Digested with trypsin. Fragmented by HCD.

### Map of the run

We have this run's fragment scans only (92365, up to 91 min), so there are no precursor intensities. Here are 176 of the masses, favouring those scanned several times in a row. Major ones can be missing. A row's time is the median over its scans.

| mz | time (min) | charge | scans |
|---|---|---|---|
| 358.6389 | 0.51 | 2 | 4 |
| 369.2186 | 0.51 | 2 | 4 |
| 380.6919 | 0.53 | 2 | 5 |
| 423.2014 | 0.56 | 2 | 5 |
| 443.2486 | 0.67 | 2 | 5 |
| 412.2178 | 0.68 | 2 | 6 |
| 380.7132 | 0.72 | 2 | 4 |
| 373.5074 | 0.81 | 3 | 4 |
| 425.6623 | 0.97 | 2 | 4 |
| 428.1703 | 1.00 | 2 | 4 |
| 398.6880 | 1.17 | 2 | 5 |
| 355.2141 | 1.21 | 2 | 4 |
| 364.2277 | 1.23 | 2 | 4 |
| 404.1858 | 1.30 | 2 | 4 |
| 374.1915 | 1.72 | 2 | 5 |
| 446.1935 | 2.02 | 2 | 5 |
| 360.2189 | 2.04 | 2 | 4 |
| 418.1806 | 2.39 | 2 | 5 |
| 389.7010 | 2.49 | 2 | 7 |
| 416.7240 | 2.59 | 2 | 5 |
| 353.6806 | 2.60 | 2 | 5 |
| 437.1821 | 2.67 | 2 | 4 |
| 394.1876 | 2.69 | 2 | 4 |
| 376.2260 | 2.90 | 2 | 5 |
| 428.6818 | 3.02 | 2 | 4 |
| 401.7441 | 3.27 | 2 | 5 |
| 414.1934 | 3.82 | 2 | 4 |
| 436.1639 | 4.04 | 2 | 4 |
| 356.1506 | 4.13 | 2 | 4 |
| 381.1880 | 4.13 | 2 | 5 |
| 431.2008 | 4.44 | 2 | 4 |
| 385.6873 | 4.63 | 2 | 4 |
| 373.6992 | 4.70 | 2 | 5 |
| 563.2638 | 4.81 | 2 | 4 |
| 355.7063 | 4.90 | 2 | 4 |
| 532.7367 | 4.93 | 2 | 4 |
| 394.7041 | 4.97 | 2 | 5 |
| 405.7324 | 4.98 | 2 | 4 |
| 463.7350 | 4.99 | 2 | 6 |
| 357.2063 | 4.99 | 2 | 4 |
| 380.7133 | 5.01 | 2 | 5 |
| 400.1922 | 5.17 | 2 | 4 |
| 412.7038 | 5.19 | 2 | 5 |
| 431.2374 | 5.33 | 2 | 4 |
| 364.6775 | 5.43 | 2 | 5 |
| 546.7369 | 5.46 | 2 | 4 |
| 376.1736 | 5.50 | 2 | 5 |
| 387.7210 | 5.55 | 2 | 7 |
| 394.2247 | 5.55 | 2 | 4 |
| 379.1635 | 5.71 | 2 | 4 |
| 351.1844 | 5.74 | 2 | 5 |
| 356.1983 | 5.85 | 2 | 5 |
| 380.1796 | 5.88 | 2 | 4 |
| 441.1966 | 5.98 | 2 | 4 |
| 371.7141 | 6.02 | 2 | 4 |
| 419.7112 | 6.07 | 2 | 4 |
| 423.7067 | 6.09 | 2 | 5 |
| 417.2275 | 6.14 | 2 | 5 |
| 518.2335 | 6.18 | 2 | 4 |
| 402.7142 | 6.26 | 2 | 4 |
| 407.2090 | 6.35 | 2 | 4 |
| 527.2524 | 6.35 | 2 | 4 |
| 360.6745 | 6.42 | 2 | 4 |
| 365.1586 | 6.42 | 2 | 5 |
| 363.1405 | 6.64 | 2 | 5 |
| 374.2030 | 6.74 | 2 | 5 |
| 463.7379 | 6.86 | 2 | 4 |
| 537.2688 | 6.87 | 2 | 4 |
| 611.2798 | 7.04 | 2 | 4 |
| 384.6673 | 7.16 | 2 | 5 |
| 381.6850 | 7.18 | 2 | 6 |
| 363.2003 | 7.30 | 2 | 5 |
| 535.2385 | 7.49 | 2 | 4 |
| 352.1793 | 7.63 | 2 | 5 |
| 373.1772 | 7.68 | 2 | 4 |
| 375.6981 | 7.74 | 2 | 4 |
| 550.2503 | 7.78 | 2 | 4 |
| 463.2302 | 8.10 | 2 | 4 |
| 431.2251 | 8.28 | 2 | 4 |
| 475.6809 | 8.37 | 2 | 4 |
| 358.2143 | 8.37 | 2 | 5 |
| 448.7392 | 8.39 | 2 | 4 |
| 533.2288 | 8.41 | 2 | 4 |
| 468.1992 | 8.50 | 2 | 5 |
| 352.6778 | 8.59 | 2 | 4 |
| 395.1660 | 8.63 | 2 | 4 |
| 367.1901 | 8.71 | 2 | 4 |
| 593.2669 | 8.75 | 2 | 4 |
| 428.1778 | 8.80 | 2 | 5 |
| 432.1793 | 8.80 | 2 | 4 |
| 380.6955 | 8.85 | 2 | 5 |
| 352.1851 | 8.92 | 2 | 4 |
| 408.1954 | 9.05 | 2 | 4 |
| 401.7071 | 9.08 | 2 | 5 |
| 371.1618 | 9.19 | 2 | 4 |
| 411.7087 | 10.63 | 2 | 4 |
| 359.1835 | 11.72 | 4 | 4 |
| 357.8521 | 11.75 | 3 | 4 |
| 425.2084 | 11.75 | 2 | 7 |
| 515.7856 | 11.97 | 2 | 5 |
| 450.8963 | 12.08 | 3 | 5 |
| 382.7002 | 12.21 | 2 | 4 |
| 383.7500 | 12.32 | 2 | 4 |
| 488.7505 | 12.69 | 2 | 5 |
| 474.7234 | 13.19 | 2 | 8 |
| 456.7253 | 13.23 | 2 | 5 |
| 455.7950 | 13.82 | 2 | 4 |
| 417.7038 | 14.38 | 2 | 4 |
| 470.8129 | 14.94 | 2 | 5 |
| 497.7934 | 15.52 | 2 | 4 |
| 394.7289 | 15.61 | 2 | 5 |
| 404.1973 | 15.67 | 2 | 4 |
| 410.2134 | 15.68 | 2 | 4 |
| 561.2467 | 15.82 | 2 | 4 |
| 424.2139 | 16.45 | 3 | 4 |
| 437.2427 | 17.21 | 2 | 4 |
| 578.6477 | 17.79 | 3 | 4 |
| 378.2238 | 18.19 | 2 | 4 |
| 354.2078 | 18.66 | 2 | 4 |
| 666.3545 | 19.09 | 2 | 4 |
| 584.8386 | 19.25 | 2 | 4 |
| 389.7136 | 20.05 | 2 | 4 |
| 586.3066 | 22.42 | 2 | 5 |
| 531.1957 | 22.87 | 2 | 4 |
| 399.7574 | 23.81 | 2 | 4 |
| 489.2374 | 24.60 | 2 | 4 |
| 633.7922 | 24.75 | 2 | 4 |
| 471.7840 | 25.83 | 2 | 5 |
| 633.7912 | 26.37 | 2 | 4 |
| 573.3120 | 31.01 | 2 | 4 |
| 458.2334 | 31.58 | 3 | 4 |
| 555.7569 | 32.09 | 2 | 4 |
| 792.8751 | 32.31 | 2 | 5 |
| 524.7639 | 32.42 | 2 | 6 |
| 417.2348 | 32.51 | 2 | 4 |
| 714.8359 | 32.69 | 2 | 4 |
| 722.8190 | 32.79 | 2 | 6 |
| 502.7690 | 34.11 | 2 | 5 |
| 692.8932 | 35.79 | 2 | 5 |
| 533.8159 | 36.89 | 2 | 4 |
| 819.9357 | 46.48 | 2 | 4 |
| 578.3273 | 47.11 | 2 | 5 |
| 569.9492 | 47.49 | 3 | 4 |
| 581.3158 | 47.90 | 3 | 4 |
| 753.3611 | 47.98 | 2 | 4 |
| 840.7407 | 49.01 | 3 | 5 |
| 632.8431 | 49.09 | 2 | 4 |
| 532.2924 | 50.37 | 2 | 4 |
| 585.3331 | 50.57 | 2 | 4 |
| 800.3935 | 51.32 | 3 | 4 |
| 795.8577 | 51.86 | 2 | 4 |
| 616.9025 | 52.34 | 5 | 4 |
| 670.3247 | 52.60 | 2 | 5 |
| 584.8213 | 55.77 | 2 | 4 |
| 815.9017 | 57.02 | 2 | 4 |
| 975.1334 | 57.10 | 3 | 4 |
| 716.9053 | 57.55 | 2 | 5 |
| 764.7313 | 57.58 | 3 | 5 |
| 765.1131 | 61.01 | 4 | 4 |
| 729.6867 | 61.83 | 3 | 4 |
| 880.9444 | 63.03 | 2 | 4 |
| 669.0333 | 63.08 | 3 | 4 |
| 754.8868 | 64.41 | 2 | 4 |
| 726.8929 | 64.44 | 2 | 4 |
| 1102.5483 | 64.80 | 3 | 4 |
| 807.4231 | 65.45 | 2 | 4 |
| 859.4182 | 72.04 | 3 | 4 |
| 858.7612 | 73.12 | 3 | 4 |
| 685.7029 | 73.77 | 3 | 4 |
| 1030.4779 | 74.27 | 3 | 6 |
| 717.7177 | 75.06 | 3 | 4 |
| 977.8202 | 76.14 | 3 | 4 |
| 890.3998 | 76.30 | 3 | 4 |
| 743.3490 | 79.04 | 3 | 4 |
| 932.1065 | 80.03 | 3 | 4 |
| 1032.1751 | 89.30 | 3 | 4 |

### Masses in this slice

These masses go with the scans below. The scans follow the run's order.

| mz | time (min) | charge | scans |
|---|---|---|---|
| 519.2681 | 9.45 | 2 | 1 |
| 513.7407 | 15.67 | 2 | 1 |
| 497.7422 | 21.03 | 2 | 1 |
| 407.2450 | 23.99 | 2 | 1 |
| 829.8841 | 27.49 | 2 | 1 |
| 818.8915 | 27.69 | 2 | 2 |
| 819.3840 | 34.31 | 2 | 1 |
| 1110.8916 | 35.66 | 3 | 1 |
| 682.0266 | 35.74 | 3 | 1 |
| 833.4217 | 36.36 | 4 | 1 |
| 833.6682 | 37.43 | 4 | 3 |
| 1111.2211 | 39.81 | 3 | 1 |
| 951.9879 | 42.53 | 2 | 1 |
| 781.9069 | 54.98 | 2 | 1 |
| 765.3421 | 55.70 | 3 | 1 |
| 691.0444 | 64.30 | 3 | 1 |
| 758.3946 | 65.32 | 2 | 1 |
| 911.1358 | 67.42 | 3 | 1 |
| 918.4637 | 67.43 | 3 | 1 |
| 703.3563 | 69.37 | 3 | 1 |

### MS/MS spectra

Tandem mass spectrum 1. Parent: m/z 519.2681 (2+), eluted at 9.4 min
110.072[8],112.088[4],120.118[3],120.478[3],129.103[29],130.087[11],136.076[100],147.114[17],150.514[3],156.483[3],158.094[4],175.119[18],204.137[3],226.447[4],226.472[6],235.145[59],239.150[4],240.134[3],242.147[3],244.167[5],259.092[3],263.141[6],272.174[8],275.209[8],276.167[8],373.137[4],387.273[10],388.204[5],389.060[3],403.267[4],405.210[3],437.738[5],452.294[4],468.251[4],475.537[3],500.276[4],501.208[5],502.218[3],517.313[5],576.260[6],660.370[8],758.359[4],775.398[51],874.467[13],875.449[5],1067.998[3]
Peak annotations: 147.114 = y(1) | 275.209 = y(2) | 403.267 = y(3) | 660.370 = y(5) | 775.398 = y(6) | 388.204 = y(6)²⁺ | 874.467 = y(7) | 437.738 = y(7)²⁺ | 263.141 = b(2) | 129.103 = y(1)-H2O | 130.087 = y(1)-NH3 | 758.359 = y(6)-NH3 | 235.145 = a(2) | 373.137 = internal-DEQ | 136.076 = immonium Y
Ranked matches:
#1 YVDEQQKK	probable

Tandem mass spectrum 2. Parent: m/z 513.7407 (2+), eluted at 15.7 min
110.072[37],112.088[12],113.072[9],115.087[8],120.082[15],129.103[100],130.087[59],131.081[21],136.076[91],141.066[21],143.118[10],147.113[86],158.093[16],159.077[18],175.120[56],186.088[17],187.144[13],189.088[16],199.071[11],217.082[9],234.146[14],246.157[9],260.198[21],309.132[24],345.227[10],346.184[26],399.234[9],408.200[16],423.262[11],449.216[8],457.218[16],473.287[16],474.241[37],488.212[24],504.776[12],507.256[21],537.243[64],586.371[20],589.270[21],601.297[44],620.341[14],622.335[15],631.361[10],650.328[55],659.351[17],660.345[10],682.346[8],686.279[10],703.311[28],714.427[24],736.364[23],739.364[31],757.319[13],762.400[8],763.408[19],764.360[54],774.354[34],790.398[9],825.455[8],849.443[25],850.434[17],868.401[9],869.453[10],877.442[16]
Peak annotations: 147.113 = y(1) | 260.198 = y(2) | 423.262 = y(3) | 682.346 = y(6) | 739.364 = y(7) | 868.401 = y(8) | 159.077 = b(2) | 129.103 = y(1)-H2O | 130.087 = y(1)-NH3 | 141.066 = b(2)-H2O | 131.081 = a(2) | 136.076 = immonium Y
Ranked matches:
#1 ASEGGSDYLK	probable
Probably mixed in: NGHVEIIANDQGNR, 3+, precursor 512.92. Ions: 175.120 = y(1) | 309.132 = b(3) | 346.184 = y(3) | 408.200 = b(4) | 474.241 = y(4) | 537.243 = b(5) | 589.270 = y(5) | 650.328 = b(6) | 703.311 = y(6) | 763.408 = b(7) | 774.354 = y(7)

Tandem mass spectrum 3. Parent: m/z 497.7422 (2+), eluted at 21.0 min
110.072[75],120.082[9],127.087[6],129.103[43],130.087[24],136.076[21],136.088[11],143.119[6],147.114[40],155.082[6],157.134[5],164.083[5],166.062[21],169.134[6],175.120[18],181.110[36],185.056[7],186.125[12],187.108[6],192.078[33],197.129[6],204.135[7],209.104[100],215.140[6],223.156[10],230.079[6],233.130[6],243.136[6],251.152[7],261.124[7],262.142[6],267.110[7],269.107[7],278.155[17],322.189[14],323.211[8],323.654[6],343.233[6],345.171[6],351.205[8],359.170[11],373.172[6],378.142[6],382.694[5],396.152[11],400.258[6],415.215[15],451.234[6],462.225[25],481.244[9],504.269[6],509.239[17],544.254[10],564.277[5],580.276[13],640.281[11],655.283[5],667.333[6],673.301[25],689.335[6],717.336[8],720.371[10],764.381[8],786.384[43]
Peak annotations: 147.114 = y(1) | 278.155 = y(2) | 415.215 = y(3) | 544.254 = y(4) | 673.301 = y(5) | 786.384 = y(6) | 462.225 = y(7)²⁺ | 209.104 = b(2) | 322.189 = b(3) | 451.234 = b(4) | 580.276 = b(5) | 717.336 = b(6) | 359.170 = b(6)²⁺ | 129.103 = y(1)-H2O | 130.087 = y(1)-NH3 | 181.110 = a(2) | 215.140 = internal-IE-CO | 223.156 = internal-HI-CO | 243.136 = internal-IE | 251.152 = internal-HI | 267.110 = internal-EH | 269.107 = internal-HM | 378.142 = internal-EEH-H2O | 396.152 = internal-EEH | 509.239 = internal-HIEE | 110.072 = immonium H
Ranked matches:
#1 AHIEEHMK	secure

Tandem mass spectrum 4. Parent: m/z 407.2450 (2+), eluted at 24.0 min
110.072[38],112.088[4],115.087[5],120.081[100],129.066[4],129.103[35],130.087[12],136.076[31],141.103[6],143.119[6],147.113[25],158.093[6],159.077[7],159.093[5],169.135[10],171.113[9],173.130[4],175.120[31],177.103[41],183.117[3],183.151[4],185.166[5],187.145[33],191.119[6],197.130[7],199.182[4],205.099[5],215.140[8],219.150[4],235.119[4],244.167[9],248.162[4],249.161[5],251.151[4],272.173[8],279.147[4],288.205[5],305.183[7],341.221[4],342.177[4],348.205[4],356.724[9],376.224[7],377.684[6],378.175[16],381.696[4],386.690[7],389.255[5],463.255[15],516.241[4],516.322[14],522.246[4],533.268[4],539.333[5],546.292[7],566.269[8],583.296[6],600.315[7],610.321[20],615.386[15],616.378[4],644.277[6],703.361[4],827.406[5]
Peak annotations: 175.120 = y(1) | 516.322 = y(4) | 615.386 = y(5) | 356.724 = y(6)²⁺ | 158.093 = y(1)-NH3 | 348.205 = y(6)-NH3²⁺ | 171.113 = a(2) | 112.088 = immonium R-NH3
Ranked matches:
#1 TPVELVR	probable

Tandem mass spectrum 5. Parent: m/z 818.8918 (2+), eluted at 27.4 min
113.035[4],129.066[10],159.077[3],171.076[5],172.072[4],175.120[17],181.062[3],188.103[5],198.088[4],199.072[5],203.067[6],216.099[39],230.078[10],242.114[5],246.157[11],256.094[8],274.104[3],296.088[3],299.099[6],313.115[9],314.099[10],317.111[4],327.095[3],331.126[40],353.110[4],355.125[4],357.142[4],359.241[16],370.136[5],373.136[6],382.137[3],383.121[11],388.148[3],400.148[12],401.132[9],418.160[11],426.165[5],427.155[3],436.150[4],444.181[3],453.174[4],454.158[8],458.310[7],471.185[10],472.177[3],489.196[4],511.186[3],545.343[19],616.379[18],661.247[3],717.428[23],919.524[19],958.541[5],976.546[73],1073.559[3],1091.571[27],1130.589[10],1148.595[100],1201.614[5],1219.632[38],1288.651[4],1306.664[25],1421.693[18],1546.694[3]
Peak annotations: 175.120 = y(1) | 246.157 = y(2) | 359.241 = y(3) | 458.310 = y(4) | 545.343 = y(5) | 616.379 = y(6) | 717.428 = y(7) | 919.524 = y(9) | 976.546 = y(10) | 1091.571 = y(11) | 1148.595 = y(12) | 1219.632 = y(13) | 1306.664 = y(14) | 1421.693 = y(15) | 216.099 = b(2) | 331.126 = b(3) | 418.160 = b(4) | 489.196 = b(5) | 661.247 = b(7) | 958.541 = y(10)-H2O | 1073.559 = y(11)-H2O | 1130.589 = y(12)-H2O | 1201.614 = y(13)-H2O | 1288.651 = y(14)-H2O | 198.088 = b(2)-H2O | 199.072 = b(2)-NH3 | 313.115 = b(3)-H2O | 314.099 = b(3)-NH3 | 400.148 = b(4)-H2O | 401.132 = b(4)-NH3 | 471.185 = b(5)-H2O | 188.103 = a(2) | 129.066 = internal-AG | 159.077 = internal-SA | 203.067 = internal-DS | 230.078 = internal-ND | 256.094 = internal-DSA-H2O | 274.104 = internal-DSA | 299.099 = internal-NDS-H2O | 317.111 = internal-NDS | 388.148 = internal-NDSA
Ranked matches:
#1 TNDSAGDGTTTASVLAR	secure

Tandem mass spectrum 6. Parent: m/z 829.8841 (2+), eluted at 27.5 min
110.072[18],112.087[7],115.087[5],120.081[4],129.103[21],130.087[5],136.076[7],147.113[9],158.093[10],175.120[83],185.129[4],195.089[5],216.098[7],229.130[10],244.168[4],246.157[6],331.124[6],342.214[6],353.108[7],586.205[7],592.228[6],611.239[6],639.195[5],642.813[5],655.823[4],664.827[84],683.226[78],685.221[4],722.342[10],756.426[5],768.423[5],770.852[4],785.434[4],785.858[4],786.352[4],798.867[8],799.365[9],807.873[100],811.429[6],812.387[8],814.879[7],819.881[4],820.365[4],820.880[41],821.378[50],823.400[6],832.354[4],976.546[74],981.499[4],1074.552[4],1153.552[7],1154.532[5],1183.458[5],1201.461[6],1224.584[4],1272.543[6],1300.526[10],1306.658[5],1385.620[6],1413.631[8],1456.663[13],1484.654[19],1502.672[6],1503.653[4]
Peak annotations: 175.120 = y(1) | 246.157 = y(2) | 976.546 = y(10) | 1306.658 = y(14) | 722.342 = y(15)²⁺ | 216.098 = b(2) | 353.108 = b(3) | 683.226 = b(7) | 1201.461 = b(13) | 1300.526 = b(14) | 1484.654 = b(16) | 158.093 = y(1)-NH3 | 229.130 = y(2)-NH3 | 342.214 = y(3)-NH3 | 1074.552 = y(11)-NH3 | 770.852 = y(16)-NH3²⁺ | 1183.458 = b(13)-H2O | 1272.543 = a(14) | 1456.663 = a(16) | 820.880 = precursor-H2O²⁺ | 821.378 = precursor-NH3²⁺ | 185.129 = internal-LA | 331.124 = internal-SAGD | 112.087 = immonium R-NH3
Ranked matches:
#1 TNDSAGDGTTTASVLAR, carrying a sodium ion in place of a proton (+21.982 Da) at an undetermined site	outside chance

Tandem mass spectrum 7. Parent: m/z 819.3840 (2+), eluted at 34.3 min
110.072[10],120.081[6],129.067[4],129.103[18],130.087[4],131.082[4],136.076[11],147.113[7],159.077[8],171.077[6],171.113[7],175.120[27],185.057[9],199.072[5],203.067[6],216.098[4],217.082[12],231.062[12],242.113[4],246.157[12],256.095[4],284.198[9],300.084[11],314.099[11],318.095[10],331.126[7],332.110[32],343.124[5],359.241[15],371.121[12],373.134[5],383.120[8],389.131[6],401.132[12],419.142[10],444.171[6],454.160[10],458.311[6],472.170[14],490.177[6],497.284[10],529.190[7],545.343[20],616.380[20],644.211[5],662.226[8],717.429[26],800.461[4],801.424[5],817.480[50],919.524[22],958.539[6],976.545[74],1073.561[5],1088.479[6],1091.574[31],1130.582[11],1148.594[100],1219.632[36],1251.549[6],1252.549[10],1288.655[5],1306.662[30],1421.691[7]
Compared with scan 5, the neutral mass is about 0.98 Da heavier. Shared peaks include that scan's y(7), y(9), y(10), y(11), y(12), y(13), y(14) and y(15). Moved by the same mass: scan 5's b(2) to 217.082, b(3) to 332.110, b(4) to 419.142, b(5) to 490.177, b(7) to 662.226.
Peak annotations: 175.120 = y(1) | 246.157 = y(2) | 359.241 = y(3) | 458.311 = y(4) | 545.343 = y(5) | 616.380 = y(6) | 717.429 = y(7) | 919.524 = y(9) | 976.545 = y(10) | 1091.574 = y(11) | 1148.594 = y(12) | 1219.632 = y(13) | 1306.662 = y(14) | 1421.691 = y(15) | 217.082 = b(2) | 332.110 = b(3) | 419.142 = b(4) | 490.177 = b(5) | 662.226 = b(7) | 800.461 = y(8)-H2O | 958.539 = y(10)-H2O | 1073.561 = y(11)-H2O | 1130.582 = y(12)-H2O | 1288.655 = y(14)-H2O | 199.072 = b(2)-H2O | 314.099 = b(3)-H2O | 401.132 = b(4)-H2O | 472.170 = b(5)-H2O | 529.190 = b(6)-H2O | 129.067 = internal-AG | 131.082 = internal-SA-CO | 159.077 = internal-SA | 185.057 = internal-DS-H2O | 203.067 = internal-DS | 216.098 = internal-SAG | 231.062 = internal-N[Deamidated]D | 284.198 = internal-VLA | 300.084 = internal-N[Deamidated]DS-H2O | 318.095 = internal-N[Deamidated]DS | 331.126 = internal-DSAG | 389.131 = internal-N[Deamidated]DSA
Ranked matches:
#1 TN[Deamidated]DSAGDGTTTASVLAR	probable

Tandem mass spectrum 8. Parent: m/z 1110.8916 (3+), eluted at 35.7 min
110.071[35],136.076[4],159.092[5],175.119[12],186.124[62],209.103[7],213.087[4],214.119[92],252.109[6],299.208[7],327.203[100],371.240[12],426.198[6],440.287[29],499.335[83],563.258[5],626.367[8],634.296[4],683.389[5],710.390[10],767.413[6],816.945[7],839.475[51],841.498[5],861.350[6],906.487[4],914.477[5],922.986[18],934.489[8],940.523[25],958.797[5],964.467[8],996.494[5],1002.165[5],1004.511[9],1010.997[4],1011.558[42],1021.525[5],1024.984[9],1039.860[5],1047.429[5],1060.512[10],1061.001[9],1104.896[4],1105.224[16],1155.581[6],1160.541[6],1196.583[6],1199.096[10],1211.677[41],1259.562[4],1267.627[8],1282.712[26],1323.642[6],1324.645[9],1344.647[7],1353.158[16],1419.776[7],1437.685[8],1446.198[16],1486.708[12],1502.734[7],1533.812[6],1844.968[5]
Peak annotations: 175.119 = y(1) | 371.240 = y(3) | 186.124 = y(3)²⁺ | 499.335 = y(4) | 839.475 = y(8) | 940.523 = y(9) | 1011.558 = y(10) | 1211.677 = y(12) | 1282.712 = y(13) | 1419.776 = y(14) | 710.390 = y(14)²⁺ | 1533.812 = y(15) | 767.413 = y(15)²⁺ | 816.945 = y(16)²⁺ | 1844.968 = y(18) | 922.986 = y(18)²⁺ | 1004.511 = y(19)²⁺ | 1155.581 = y(22)²⁺ | 1199.096 = y(23)²⁺ | 1267.627 = y(24)²⁺ | 1324.645 = y(25)²⁺ | 1353.158 = y(26)²⁺ | 1446.198 = y(27)²⁺ | 1502.734 = y(28)²⁺ | 1002.165 = y(28)³⁺ | 1039.860 = y(29)³⁺ | 214.119 = b(2) | 327.203 = b(3) | 440.287 = b(4) | 626.367 = b(5) | 683.389 = b(6) | 934.489 = b(8) | 1021.525 = b(9) | 1323.642 = b(12) | 1486.708 = b(13) | 1024.984 = b(18)²⁺ | 914.477 = y(18)-NH3²⁺ | 1344.647 = y(26)-NH3²⁺ | 1437.685 = y(27)-NH3²⁺ | 299.208 = a(3) | 1104.896 = precursor-H2O³⁺ | 1105.224 = precursor-NH3³⁺ | 209.103 = internal-HA | 213.087 = internal-PD | 252.109 = internal-NH | 426.198 = internal-PDVN | 563.258 = internal-PDVNH | 634.296 = internal-PDVNHA | 110.071 = immonium H | 136.076 = immonium Y | 159.092 = immonium W
Ranked matches:
#1 NVIIWGNHSSSQYPDVNHATVATPAGDKPVR	secure

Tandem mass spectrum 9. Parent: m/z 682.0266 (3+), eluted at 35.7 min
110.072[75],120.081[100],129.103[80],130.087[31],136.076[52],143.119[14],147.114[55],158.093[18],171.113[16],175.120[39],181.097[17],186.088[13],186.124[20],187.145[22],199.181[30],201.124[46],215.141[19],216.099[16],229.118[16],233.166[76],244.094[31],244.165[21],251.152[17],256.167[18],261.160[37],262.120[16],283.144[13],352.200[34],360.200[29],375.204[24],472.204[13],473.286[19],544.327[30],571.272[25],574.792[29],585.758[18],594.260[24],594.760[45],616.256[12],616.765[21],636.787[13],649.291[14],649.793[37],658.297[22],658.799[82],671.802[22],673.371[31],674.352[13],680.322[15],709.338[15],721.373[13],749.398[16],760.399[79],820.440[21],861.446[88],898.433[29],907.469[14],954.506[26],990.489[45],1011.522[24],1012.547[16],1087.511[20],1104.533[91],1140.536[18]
Peak annotations: 147.114 = y(1) | 760.399 = y(6) | 954.506 = y(8) | 749.398 = b(7) | 375.204 = b(7)²⁺ | 820.440 = b(8) | 129.103 = y(1)-H2O | 130.087 = y(1)-NH3 | 721.373 = internal-PPHFEL | 110.072 = immonium H | 120.081 = immonium F | 136.076 = immonium Y
Ranked matches:
#1 RYSISAAAAAGAPPHFELSK	probable
Probably mixed in: LFNETSEALGGAR, 2+, precursor 682.84. Ions: 175.120 = y(1) | 261.160 = b(2) | 360.200 = y(4) | 473.286 = y(5) | 673.371 = y(7) | 861.446 = y(9) | 990.489 = y(10) | 1104.533 = y(11)

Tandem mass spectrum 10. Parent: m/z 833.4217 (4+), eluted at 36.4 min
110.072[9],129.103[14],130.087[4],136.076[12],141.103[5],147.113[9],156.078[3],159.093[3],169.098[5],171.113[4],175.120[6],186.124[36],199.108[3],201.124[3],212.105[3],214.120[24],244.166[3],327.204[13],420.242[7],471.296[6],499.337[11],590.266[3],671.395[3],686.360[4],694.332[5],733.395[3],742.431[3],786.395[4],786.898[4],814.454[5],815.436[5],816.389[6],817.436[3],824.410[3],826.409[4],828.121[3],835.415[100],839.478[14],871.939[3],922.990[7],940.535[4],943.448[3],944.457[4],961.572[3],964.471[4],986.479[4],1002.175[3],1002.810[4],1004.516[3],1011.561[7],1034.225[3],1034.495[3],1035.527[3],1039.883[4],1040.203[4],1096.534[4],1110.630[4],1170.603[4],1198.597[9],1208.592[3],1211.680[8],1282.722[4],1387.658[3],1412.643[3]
The same neutral mass as scan 8, at another charge. Shared peaks include scan 8's y(8), y(9), y(10), y(12), y(13), y(18)²⁺, y(19)²⁺ and y(28)³⁺.
Peak annotations: 175.120 = y(1) | 186.124 = y(3)²⁺ | 499.337 = y(4) | 742.431 = y(7) | 839.478 = y(8) | 420.242 = y(8)²⁺ | 940.535 = y(9) | 1011.561 = y(10) | 1110.630 = y(11) | 1211.680 = y(12) | 1282.722 = y(13) | 922.990 = y(18)²⁺ | 1004.516 = y(19)²⁺ | 964.471 = y(27)³⁺ | 1002.175 = y(28)³⁺ | 214.120 = b(2) | 327.204 = b(3) | 110.072 = immonium H | 136.076 = immonium Y | 159.093 = immonium W
Ranked matches:
#1 NVIIWGNHSSSQYPDVNHATVATPAGDKPVR	secure

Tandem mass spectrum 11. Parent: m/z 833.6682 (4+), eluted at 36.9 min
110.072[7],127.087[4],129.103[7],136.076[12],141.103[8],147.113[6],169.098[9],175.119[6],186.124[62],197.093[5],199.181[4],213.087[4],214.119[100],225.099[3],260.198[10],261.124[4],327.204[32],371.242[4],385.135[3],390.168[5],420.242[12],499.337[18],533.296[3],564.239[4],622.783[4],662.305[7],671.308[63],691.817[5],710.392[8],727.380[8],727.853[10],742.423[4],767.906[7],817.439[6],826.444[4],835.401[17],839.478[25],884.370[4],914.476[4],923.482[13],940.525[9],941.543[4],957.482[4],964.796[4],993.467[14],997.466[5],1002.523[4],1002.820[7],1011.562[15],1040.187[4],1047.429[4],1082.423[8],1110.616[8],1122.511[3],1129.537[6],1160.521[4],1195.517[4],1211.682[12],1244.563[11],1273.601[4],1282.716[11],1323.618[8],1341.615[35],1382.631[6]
Against scan 10, this peptide measures about 0.99 Da heavier. The peaks in common include that scan's y(4), y(7), y(8), y(8)²⁺, y(9), y(10), y(12) and y(13). Shifted by that mass, divided by the ion's charge: scan 10's y(18)²⁺ to 923.482, y(27)³⁺ to 964.796.
Peak annotations: 175.119 = y(1) | 371.242 = y(3) | 186.124 = y(3)²⁺ | 499.337 = y(4) | 742.423 = y(7) | 839.478 = y(8) | 420.242 = y(8)²⁺ | 940.525 = y(9) | 1011.562 = y(10) | 1211.682 = y(12) | 1282.716 = y(13) | 710.392 = y(14)²⁺ | 767.906 = y(15)²⁺ | 817.439 = y(16)²⁺ | 923.482 = y(18)²⁺ | 964.796 = y(27)³⁺ | 1040.187 = y(29)³⁺ | 214.119 = b(2) | 327.204 = b(3) | 914.476 = y(18)-H2O²⁺ | 197.093 = b(2)-NH3 | 141.103 = internal-PA-CO | 169.098 = internal-PA | 213.087 = internal-PD | 225.099 = internal-HS | 261.124 = internal-YP | 564.239 = internal-PDVN[Deamidated]H | 110.072 = immonium H | 136.076 = immonium Y
Ranked matches:
#1 NVIIWGNHSSSQYPDVN[Deamidated]HATVATPAGDKPVR	secure

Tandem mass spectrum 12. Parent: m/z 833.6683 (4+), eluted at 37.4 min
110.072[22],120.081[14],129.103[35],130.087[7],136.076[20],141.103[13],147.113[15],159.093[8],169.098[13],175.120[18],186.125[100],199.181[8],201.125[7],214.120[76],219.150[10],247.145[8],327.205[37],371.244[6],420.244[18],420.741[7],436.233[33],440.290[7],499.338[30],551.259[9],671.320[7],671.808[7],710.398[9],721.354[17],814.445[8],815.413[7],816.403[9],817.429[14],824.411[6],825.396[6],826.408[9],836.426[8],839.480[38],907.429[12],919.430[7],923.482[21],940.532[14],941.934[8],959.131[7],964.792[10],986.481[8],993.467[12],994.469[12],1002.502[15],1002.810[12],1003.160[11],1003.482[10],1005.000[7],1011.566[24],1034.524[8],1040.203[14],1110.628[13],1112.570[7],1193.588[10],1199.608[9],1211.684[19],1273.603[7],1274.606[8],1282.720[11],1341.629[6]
Same precursor as scan 11. The peaks in common include that scan's y(10), y(12), y(13), y(14)²⁺, y(16)²⁺, y(18)²⁺, y(27)³⁺ and y(29)³⁺.
Peak annotations: 175.120 = y(1) | 371.244 = y(3) | 186.125 = y(3)²⁺ | 499.338 = y(4) | 839.480 = y(8) | 420.244 = y(8)²⁺ | 940.532 = y(9) | 1011.566 = y(10) | 1110.628 = y(11) | 1211.684 = y(12) | 1282.720 = y(13) | 710.398 = y(14)²⁺ | 817.429 = y(16)²⁺ | 923.482 = y(18)²⁺ | 1005.000 = y(19)²⁺ | 1112.570 = y(21)²⁺ | 1199.608 = y(23)²⁺ | 964.792 = y(27)³⁺ | 1002.502 = y(28)³⁺ | 1040.203 = y(29)³⁺ | 214.120 = b(2) | 327.205 = b(3) | 440.290 = b(4) | 141.103 = internal-PA-CO | 169.098 = internal-PA | 201.125 = internal-TV | 110.072 = immonium H | 136.076 = immonium Y | 159.093 = immonium W
Ranked matches:
#1 NVIIWGNHSSSQYPDVN[Deamidated]HATVATPAGDKPVR	probable

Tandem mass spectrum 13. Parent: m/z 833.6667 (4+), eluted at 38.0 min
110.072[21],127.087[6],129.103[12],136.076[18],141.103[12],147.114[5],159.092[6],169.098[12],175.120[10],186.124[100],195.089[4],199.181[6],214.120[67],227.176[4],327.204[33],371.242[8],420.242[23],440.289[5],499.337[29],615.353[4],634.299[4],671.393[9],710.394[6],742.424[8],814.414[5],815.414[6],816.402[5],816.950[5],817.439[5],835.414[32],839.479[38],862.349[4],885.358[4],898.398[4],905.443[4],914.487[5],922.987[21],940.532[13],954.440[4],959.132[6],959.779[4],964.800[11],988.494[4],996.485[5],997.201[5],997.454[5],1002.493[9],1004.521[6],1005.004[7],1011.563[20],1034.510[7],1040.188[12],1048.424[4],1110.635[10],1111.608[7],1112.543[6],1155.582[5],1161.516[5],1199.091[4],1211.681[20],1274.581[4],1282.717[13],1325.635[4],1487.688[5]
Same precursor as scan 11. A modification may sit on another residue here, which would move the fragments between the two sites. Shared peaks include scan 11's y(8)²⁺, y(9), y(10), y(12), y(13), y(14)²⁺, y(27)³⁺ and y(29)³⁺.
Peak annotations: 175.120 = y(1) | 371.242 = y(3) | 186.124 = y(3)²⁺ | 499.337 = y(4) | 671.393 = y(6) | 742.424 = y(7) | 839.479 = y(8) | 420.242 = y(8)²⁺ | 940.532 = y(9) | 1011.563 = y(10) | 1110.635 = y(11) | 1211.681 = y(12) | 1282.717 = y(13) | 710.394 = y(14)²⁺ | 816.950 = y(16)²⁺ | 922.987 = y(18)²⁺ | 1004.521 = y(19)²⁺ | 1155.582 = y(22)²⁺ | 1199.091 = y(23)²⁺ | 964.800 = y(27)³⁺ | 1002.493 = y(28)³⁺ | 1040.188 = y(29)³⁺ | 214.120 = b(2) | 327.204 = b(3) | 440.289 = b(4) | 1487.688 = b(13) | 141.103 = internal-PA-CO | 169.098 = internal-PA | 199.181 = internal-II-CO | 227.176 = internal-II | 634.299 = internal-PDVNHA | 110.072 = immonium H | 136.076 = immonium Y | 159.092 = immonium W
Ranked matches:
#1 NVIIWGN[Deamidated]HSSSQYPDVNHATVATPAGDKPVR	probable

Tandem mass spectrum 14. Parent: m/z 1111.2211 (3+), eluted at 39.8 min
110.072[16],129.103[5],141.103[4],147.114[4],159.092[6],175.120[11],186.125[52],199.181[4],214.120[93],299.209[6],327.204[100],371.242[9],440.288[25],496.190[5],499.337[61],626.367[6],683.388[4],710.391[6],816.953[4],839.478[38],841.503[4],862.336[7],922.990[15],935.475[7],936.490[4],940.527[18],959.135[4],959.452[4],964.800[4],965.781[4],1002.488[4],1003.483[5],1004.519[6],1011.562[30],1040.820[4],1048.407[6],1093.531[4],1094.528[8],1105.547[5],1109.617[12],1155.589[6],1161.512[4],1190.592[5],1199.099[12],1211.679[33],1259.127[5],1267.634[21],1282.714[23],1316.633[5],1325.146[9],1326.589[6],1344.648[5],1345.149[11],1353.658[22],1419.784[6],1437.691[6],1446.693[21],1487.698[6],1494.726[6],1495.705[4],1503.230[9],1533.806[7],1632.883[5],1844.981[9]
Same neutral mass as scan 11, in a different charge state, but 3 min later. A modification may sit on another residue here, which would move the fragments between the two sites. Recurring here: that scan's y(3)²⁺, y(4), y(8), y(9), y(10), y(12), y(13) and y(14)²⁺.
Peak annotations: 175.120 = y(1) | 371.242 = y(3) | 186.125 = y(3)²⁺ | 499.337 = y(4) | 839.478 = y(8) | 940.527 = y(9) | 1011.562 = y(10) | 1211.679 = y(12) | 1282.714 = y(13) | 1419.784 = y(14) | 710.391 = y(14)²⁺ | 1632.883 = y(16) | 816.953 = y(16)²⁺ | 1844.981 = y(18) | 922.990 = y(18)²⁺ | 1004.519 = y(19)²⁺ | 1155.589 = y(22)²⁺ | 1199.099 = y(23)²⁺ | 1267.634 = y(24)²⁺ | 1325.146 = y(25)²⁺ | 1353.658 = y(26)²⁺ | 1446.693 = y(27)²⁺ | 1503.230 = y(28)²⁺ | 1002.488 = y(28)³⁺ | 214.120 = b(2) | 327.204 = b(3) | 440.288 = b(4) | 626.367 = b(5) | 683.388 = b(6) | 935.475 = b(8) | 1487.698 = b(13) | 1190.592 = y(23)-NH3²⁺ | 1316.633 = y(25)-NH3²⁺ | 1344.648 = y(26)-H2O²⁺ | 1345.149 = y(26)-NH3²⁺ | 1437.691 = y(27)-H2O²⁺ | 1494.726 = y(28)-NH3²⁺ | 299.209 = a(3) | 1105.547 = precursor-NH3³⁺ | 110.072 = immonium H | 159.092 = immonium W
Ranked matches:
#1 NVIIWGN[Deamidated]HSSSQYPDVNHATVATPAGDKPVR	secure

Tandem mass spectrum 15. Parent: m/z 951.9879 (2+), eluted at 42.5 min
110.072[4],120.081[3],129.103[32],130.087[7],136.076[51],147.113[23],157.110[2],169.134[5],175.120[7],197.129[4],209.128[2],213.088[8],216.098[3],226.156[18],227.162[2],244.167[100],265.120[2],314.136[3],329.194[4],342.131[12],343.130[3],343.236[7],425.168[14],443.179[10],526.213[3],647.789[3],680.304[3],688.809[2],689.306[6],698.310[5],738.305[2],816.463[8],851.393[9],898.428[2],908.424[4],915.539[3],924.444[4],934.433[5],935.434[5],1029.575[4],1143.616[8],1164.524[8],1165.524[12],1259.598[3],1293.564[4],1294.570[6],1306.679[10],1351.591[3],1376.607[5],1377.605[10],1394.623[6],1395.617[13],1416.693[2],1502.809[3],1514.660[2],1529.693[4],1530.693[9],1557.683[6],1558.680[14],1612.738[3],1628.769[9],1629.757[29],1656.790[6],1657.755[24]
Peak annotations: 175.120 = y(1) | 329.194 = y(3) | 816.463 = y(8) | 915.539 = y(9) | 1029.575 = y(10) | 1143.616 = y(11) | 1306.679 = y(12) | 1502.809 = y(14) | 216.098 = b(2) | 157.110 = y(1)-H2O | 136.076 = immonium Y
Ranked matches:
#1 TNAGGPVYNNVSSLTVGPR	probable

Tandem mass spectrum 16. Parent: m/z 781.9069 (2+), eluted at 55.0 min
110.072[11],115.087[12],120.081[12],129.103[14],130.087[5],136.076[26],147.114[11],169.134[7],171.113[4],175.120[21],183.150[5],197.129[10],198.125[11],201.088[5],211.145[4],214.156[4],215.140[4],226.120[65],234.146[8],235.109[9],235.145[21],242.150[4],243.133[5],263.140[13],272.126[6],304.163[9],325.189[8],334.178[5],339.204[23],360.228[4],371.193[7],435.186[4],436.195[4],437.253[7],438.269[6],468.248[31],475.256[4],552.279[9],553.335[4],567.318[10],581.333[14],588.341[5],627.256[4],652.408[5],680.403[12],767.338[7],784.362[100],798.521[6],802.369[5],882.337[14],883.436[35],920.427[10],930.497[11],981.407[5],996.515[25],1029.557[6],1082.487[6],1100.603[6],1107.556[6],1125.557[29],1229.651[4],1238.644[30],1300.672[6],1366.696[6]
Peak annotations: 147.114 = y(1) | 360.228 = y(4) | 475.256 = y(5) | 588.341 = y(6) | 930.497 = y(9) | 1029.557 = y(10) | 1100.603 = y(11) | 1229.651 = y(12) | 1300.672 = y(13) | 263.140 = b(2) | 334.178 = b(3) | 129.103 = y(1)-H2O | 130.087 = y(1)-NH3 | 235.145 = a(2) | 136.076 = immonium Y
Ranked matches:
#1 VYAEAVNEVLDAAAK	secure

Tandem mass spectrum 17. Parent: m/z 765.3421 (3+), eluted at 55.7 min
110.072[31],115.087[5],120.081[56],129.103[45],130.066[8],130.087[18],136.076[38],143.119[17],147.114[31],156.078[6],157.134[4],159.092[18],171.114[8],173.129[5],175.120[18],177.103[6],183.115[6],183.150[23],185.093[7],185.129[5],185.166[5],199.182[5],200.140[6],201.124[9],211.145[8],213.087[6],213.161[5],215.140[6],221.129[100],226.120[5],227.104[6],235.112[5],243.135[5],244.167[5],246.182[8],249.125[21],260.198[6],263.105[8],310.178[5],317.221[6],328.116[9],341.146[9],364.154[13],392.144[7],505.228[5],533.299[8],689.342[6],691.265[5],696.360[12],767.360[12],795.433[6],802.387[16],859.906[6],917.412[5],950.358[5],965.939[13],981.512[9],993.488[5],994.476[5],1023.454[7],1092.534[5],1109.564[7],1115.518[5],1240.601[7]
Peak annotations: 147.114 = y(1) | 246.182 = y(2) | 317.221 = y(3) | 533.299 = y(5) | 696.360 = y(6) | 795.433 = y(7) | 981.512 = y(8) | 1109.564 = y(9) | 1240.601 = y(10) | 689.342 = y(11)²⁺ | 802.387 = y(13)²⁺ | 859.906 = y(14)²⁺ | 917.412 = y(15)²⁺ | 965.939 = y(16)²⁺ | 1023.454 = y(17)²⁺ | 249.125 = b(2) | 364.154 = b(3) | 691.265 = b(6) | 129.103 = y(1)-H2O | 130.087 = y(1)-NH3 | 1092.534 = y(9)-NH3 | 221.129 = a(2) | 143.119 = internal-AV-CO | 171.114 = internal-AV | 185.093 = internal-DP-CO | 213.087 = internal-DP | 227.104 = internal-PE | 263.105 = internal-FD | 328.116 = internal-DPD | 110.072 = immonium H | 120.081 = immonium F | 136.076 = immonium Y | 159.092 = immonium W
Ranked matches:
#1 TFDPDDPEHMQWVYSEAVK	secure

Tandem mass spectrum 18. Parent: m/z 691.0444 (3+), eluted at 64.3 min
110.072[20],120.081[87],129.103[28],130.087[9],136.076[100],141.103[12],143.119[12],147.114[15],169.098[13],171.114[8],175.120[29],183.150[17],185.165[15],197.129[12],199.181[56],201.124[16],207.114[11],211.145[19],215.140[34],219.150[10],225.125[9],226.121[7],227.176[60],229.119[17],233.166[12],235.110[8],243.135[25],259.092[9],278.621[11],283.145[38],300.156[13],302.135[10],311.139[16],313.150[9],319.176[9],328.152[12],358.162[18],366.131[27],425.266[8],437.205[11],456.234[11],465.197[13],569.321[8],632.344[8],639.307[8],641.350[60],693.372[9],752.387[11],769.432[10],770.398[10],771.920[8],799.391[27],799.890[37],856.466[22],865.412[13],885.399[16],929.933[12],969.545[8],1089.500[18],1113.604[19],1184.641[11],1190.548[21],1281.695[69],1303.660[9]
Peak annotations: 175.120 = y(1) | 319.176 = y(3) | 456.234 = y(4) | 569.321 = y(5) | 769.432 = y(7) | 856.466 = y(8) | 969.545 = y(9) | 1113.604 = y(11) | 1184.641 = y(12) | 1281.695 = y(13) | 641.350 = y(13)²⁺ | 227.176 = b(2) | 632.344 = y(13)-H2O²⁺ | 199.181 = a(2) | 226.121 = internal-PAG | 302.135 = internal-VSD | 313.150 = internal-PAGS | 366.131 = internal-SDY | 465.197 = internal-VSDY | 110.072 = immonium H | 136.076 = immonium Y
Ranked matches:
#1 LLVSDYVPAGSLSSLLHGSR	secure

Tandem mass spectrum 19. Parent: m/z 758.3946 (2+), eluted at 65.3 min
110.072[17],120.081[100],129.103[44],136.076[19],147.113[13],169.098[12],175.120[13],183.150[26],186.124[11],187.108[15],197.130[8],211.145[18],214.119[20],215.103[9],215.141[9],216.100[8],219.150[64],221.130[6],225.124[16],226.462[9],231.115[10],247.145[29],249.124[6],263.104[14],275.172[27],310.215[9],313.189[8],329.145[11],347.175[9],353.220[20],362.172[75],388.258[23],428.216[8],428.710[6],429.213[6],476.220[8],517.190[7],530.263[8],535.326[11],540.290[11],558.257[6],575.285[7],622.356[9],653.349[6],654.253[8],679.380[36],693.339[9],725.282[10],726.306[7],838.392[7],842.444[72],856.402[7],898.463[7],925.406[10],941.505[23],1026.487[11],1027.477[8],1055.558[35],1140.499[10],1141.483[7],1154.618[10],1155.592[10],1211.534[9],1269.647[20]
Peak annotations: 147.113 = y(1) | 275.172 = y(3) | 388.258 = y(4) | 535.326 = y(5) | 622.356 = y(6) | 679.380 = y(7) | 842.444 = y(8) | 941.505 = y(9) | 1055.558 = y(10) | 1154.618 = y(11) | 1269.647 = y(12) | 247.145 = b(2) | 362.172 = b(3) | 575.285 = b(5) | 129.103 = y(1)-H2O | 558.257 = b(5)-NH3 | 219.150 = a(2) | 186.124 = internal-VN-CO | 187.108 = internal-DV-CO | 214.119 = internal-VN | 215.103 = internal-DV | 263.104 = internal-FD | 313.189 = internal-VNV | 329.145 = internal-DVN | 428.216 = internal-DVNV | 476.220 = internal-FDVN | 120.081 = immonium F | 136.076 = immonium Y
Ranked matches:
#1 VFDVNVYGSFLGAK	secure

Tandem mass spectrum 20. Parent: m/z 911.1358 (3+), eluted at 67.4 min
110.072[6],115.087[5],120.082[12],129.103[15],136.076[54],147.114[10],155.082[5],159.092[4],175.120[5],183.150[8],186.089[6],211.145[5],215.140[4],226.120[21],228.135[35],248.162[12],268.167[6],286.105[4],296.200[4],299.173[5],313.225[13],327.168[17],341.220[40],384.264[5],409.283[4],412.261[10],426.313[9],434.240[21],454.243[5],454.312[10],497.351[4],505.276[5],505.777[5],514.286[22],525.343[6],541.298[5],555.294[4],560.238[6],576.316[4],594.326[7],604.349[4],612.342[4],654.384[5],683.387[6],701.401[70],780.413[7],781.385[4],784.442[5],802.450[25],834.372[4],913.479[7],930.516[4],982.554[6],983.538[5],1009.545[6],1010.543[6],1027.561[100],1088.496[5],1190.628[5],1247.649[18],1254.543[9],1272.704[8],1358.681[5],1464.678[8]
Peak annotations: 147.114 = y(1) | 248.162 = y(2) | 434.240 = y(3) | 604.349 = y(5) | 701.401 = y(6) | 802.450 = y(7) | 930.516 = y(8) | 1027.561 = y(9) | 514.286 = y(9)²⁺ | 1190.628 = y(10) | 1247.649 = y(11) | 228.135 = b(3) | 341.220 = b(4) | 525.343 = b(6) | 654.384 = b(7) | 982.554 = b(11) | 129.103 = y(1)-H2O | 683.387 = y(6)-H2O | 784.442 = y(7)-H2O | 913.479 = y(8)-NH3 | 1009.545 = y(9)-H2O | 1010.543 = y(9)-NH3 | 505.276 = y(9)-H2O²⁺ | 1358.681 = y(12)-NH3 | 313.225 = a(4) | 497.351 = a(6) | 155.082 = internal-PG | 186.089 = internal-QG | 226.120 = internal-PQ | 268.167 = internal-PGI | 327.168 = internal-PQT | 555.294 = internal-PGIWT | 594.326 = internal-PQTPGI | 136.076 = immonium Y | 159.092 = immonium W | 505.777 = y(9)-H2O²⁺ M+1
Ranked matches:
#1 GGLLIAEATGVSDTAQGYPQTPGIWTK	secure

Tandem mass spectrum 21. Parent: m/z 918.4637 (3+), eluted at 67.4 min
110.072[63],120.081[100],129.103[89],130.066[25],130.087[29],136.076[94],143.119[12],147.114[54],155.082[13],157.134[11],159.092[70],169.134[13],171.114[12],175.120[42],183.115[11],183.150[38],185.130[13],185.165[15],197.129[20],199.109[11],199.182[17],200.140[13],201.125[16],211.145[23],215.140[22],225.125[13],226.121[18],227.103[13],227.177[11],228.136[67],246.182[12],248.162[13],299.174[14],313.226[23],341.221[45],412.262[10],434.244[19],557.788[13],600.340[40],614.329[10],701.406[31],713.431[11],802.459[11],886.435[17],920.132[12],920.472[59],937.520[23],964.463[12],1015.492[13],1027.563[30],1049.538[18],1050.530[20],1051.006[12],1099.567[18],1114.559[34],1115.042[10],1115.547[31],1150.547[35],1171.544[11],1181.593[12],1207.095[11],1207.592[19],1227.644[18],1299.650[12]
Peak annotations: 147.114 = y(1) | 248.162 = y(2) | 434.244 = y(3) | 701.406 = y(6) | 802.459 = y(7) | 1027.563 = y(9) | 886.435 = y(16)²⁺ | 964.463 = y(18)²⁺ | 1115.042 = y(21)²⁺ | 1150.547 = y(22)²⁺ | 1207.095 = y(23)²⁺ | 228.136 = b(3) | 341.221 = b(4) | 129.103 = y(1)-H2O | 130.087 = y(1)-NH3 | 200.140 = a(3) | 313.226 = a(4) | 136.076 = immonium Y | 159.092 = immonium W | 1207.592 = y(23)²⁺ M+1
Ranked matches:
#1 GGLLIAEATGVSDTAQGYPQTPGIWTK plus a sodium ion in place of a proton (+21.982 Da), site not determined	uncertain

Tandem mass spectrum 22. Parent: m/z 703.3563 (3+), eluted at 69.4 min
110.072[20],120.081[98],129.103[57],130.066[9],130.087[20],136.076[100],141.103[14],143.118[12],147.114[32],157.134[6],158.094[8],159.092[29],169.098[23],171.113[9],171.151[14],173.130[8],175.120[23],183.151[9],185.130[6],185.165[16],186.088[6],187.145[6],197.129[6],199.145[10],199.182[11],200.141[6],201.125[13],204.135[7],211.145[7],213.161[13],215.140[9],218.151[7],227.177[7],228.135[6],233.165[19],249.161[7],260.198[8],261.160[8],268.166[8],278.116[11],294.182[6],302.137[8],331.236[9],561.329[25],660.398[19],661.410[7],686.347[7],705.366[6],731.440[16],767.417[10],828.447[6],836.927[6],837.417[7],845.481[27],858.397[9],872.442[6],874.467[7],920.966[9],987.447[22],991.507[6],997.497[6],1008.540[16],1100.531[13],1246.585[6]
Peak annotations: 147.114 = y(1) | 260.198 = y(2) | 331.236 = y(3) | 561.329 = y(5) | 660.398 = y(6) | 731.440 = y(7) | 845.481 = y(8) | 1008.540 = y(9) | 686.347 = b(5) | 858.397 = b(7) | 987.447 = b(8) | 1100.531 = b(9) | 129.103 = y(1)-H2O | 130.087 = y(1)-NH3 | 828.447 = y(8)-NH3 | 991.507 = y(9)-NH3 | 1246.585 = b(10)-NH3 | 302.137 = internal-TEA | 136.076 = immonium Y | 159.092 = immonium W
Ranked matches:
#1 LKEEWGDEIYNAVTEALK	secure

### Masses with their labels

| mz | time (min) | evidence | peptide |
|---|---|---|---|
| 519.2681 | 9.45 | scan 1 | YVDEQQKK |
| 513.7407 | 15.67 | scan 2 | ASEGGSDYLK |
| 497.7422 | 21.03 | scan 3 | AHIEEHMK |
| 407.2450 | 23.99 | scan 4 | TPVELVR |
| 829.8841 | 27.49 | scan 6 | TNDSAGDGTTTASVLAR + a sodium ion in place of a proton (+21.982 Da) (site open) (only a guess) |
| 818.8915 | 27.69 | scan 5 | TNDSAGDGTTTASVLAR |
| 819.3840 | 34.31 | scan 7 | TN[Deamidated]DSAGDGTTTASVLAR |
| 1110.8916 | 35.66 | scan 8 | NVIIWGNHSSSQYPDVNHATVATPAGDKPVR |
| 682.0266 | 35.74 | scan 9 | RYSISAAAAAGAPPHFELSK |
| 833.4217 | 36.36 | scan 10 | NVIIWGNHSSSQYPDVNHATVATPAGDKPVR |
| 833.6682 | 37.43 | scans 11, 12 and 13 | NVIIWGNHSSSQYPDVN[Deamidated]HATVATPAGDKPVR |
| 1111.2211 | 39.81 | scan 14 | NVIIWGN[Deamidated]HSSSQYPDVNHATVATPAGDKPVR |
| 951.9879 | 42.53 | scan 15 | TNAGGPVYNNVSSLTVGPR |
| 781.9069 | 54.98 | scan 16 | VYAEAVNEVLDAAAK |
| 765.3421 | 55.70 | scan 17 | TFDPDDPEHMQWVYSEAVK |
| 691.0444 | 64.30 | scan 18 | LLVSDYVPAGSLSSLLHGSR |
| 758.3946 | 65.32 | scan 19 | VFDVNVYGSFLGAK |
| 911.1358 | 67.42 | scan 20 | GGLLIAEATGVSDTAQGYPQTPGIWTK |
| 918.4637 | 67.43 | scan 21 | GGLLIAEATGVSDTAQGYPQTPGIWTK, carrying a sodium ion in place of a proton (+21.982 Da) at an undetermined site (only a guess) |
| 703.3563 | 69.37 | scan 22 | LKEEWGDEIYNAVTEALK |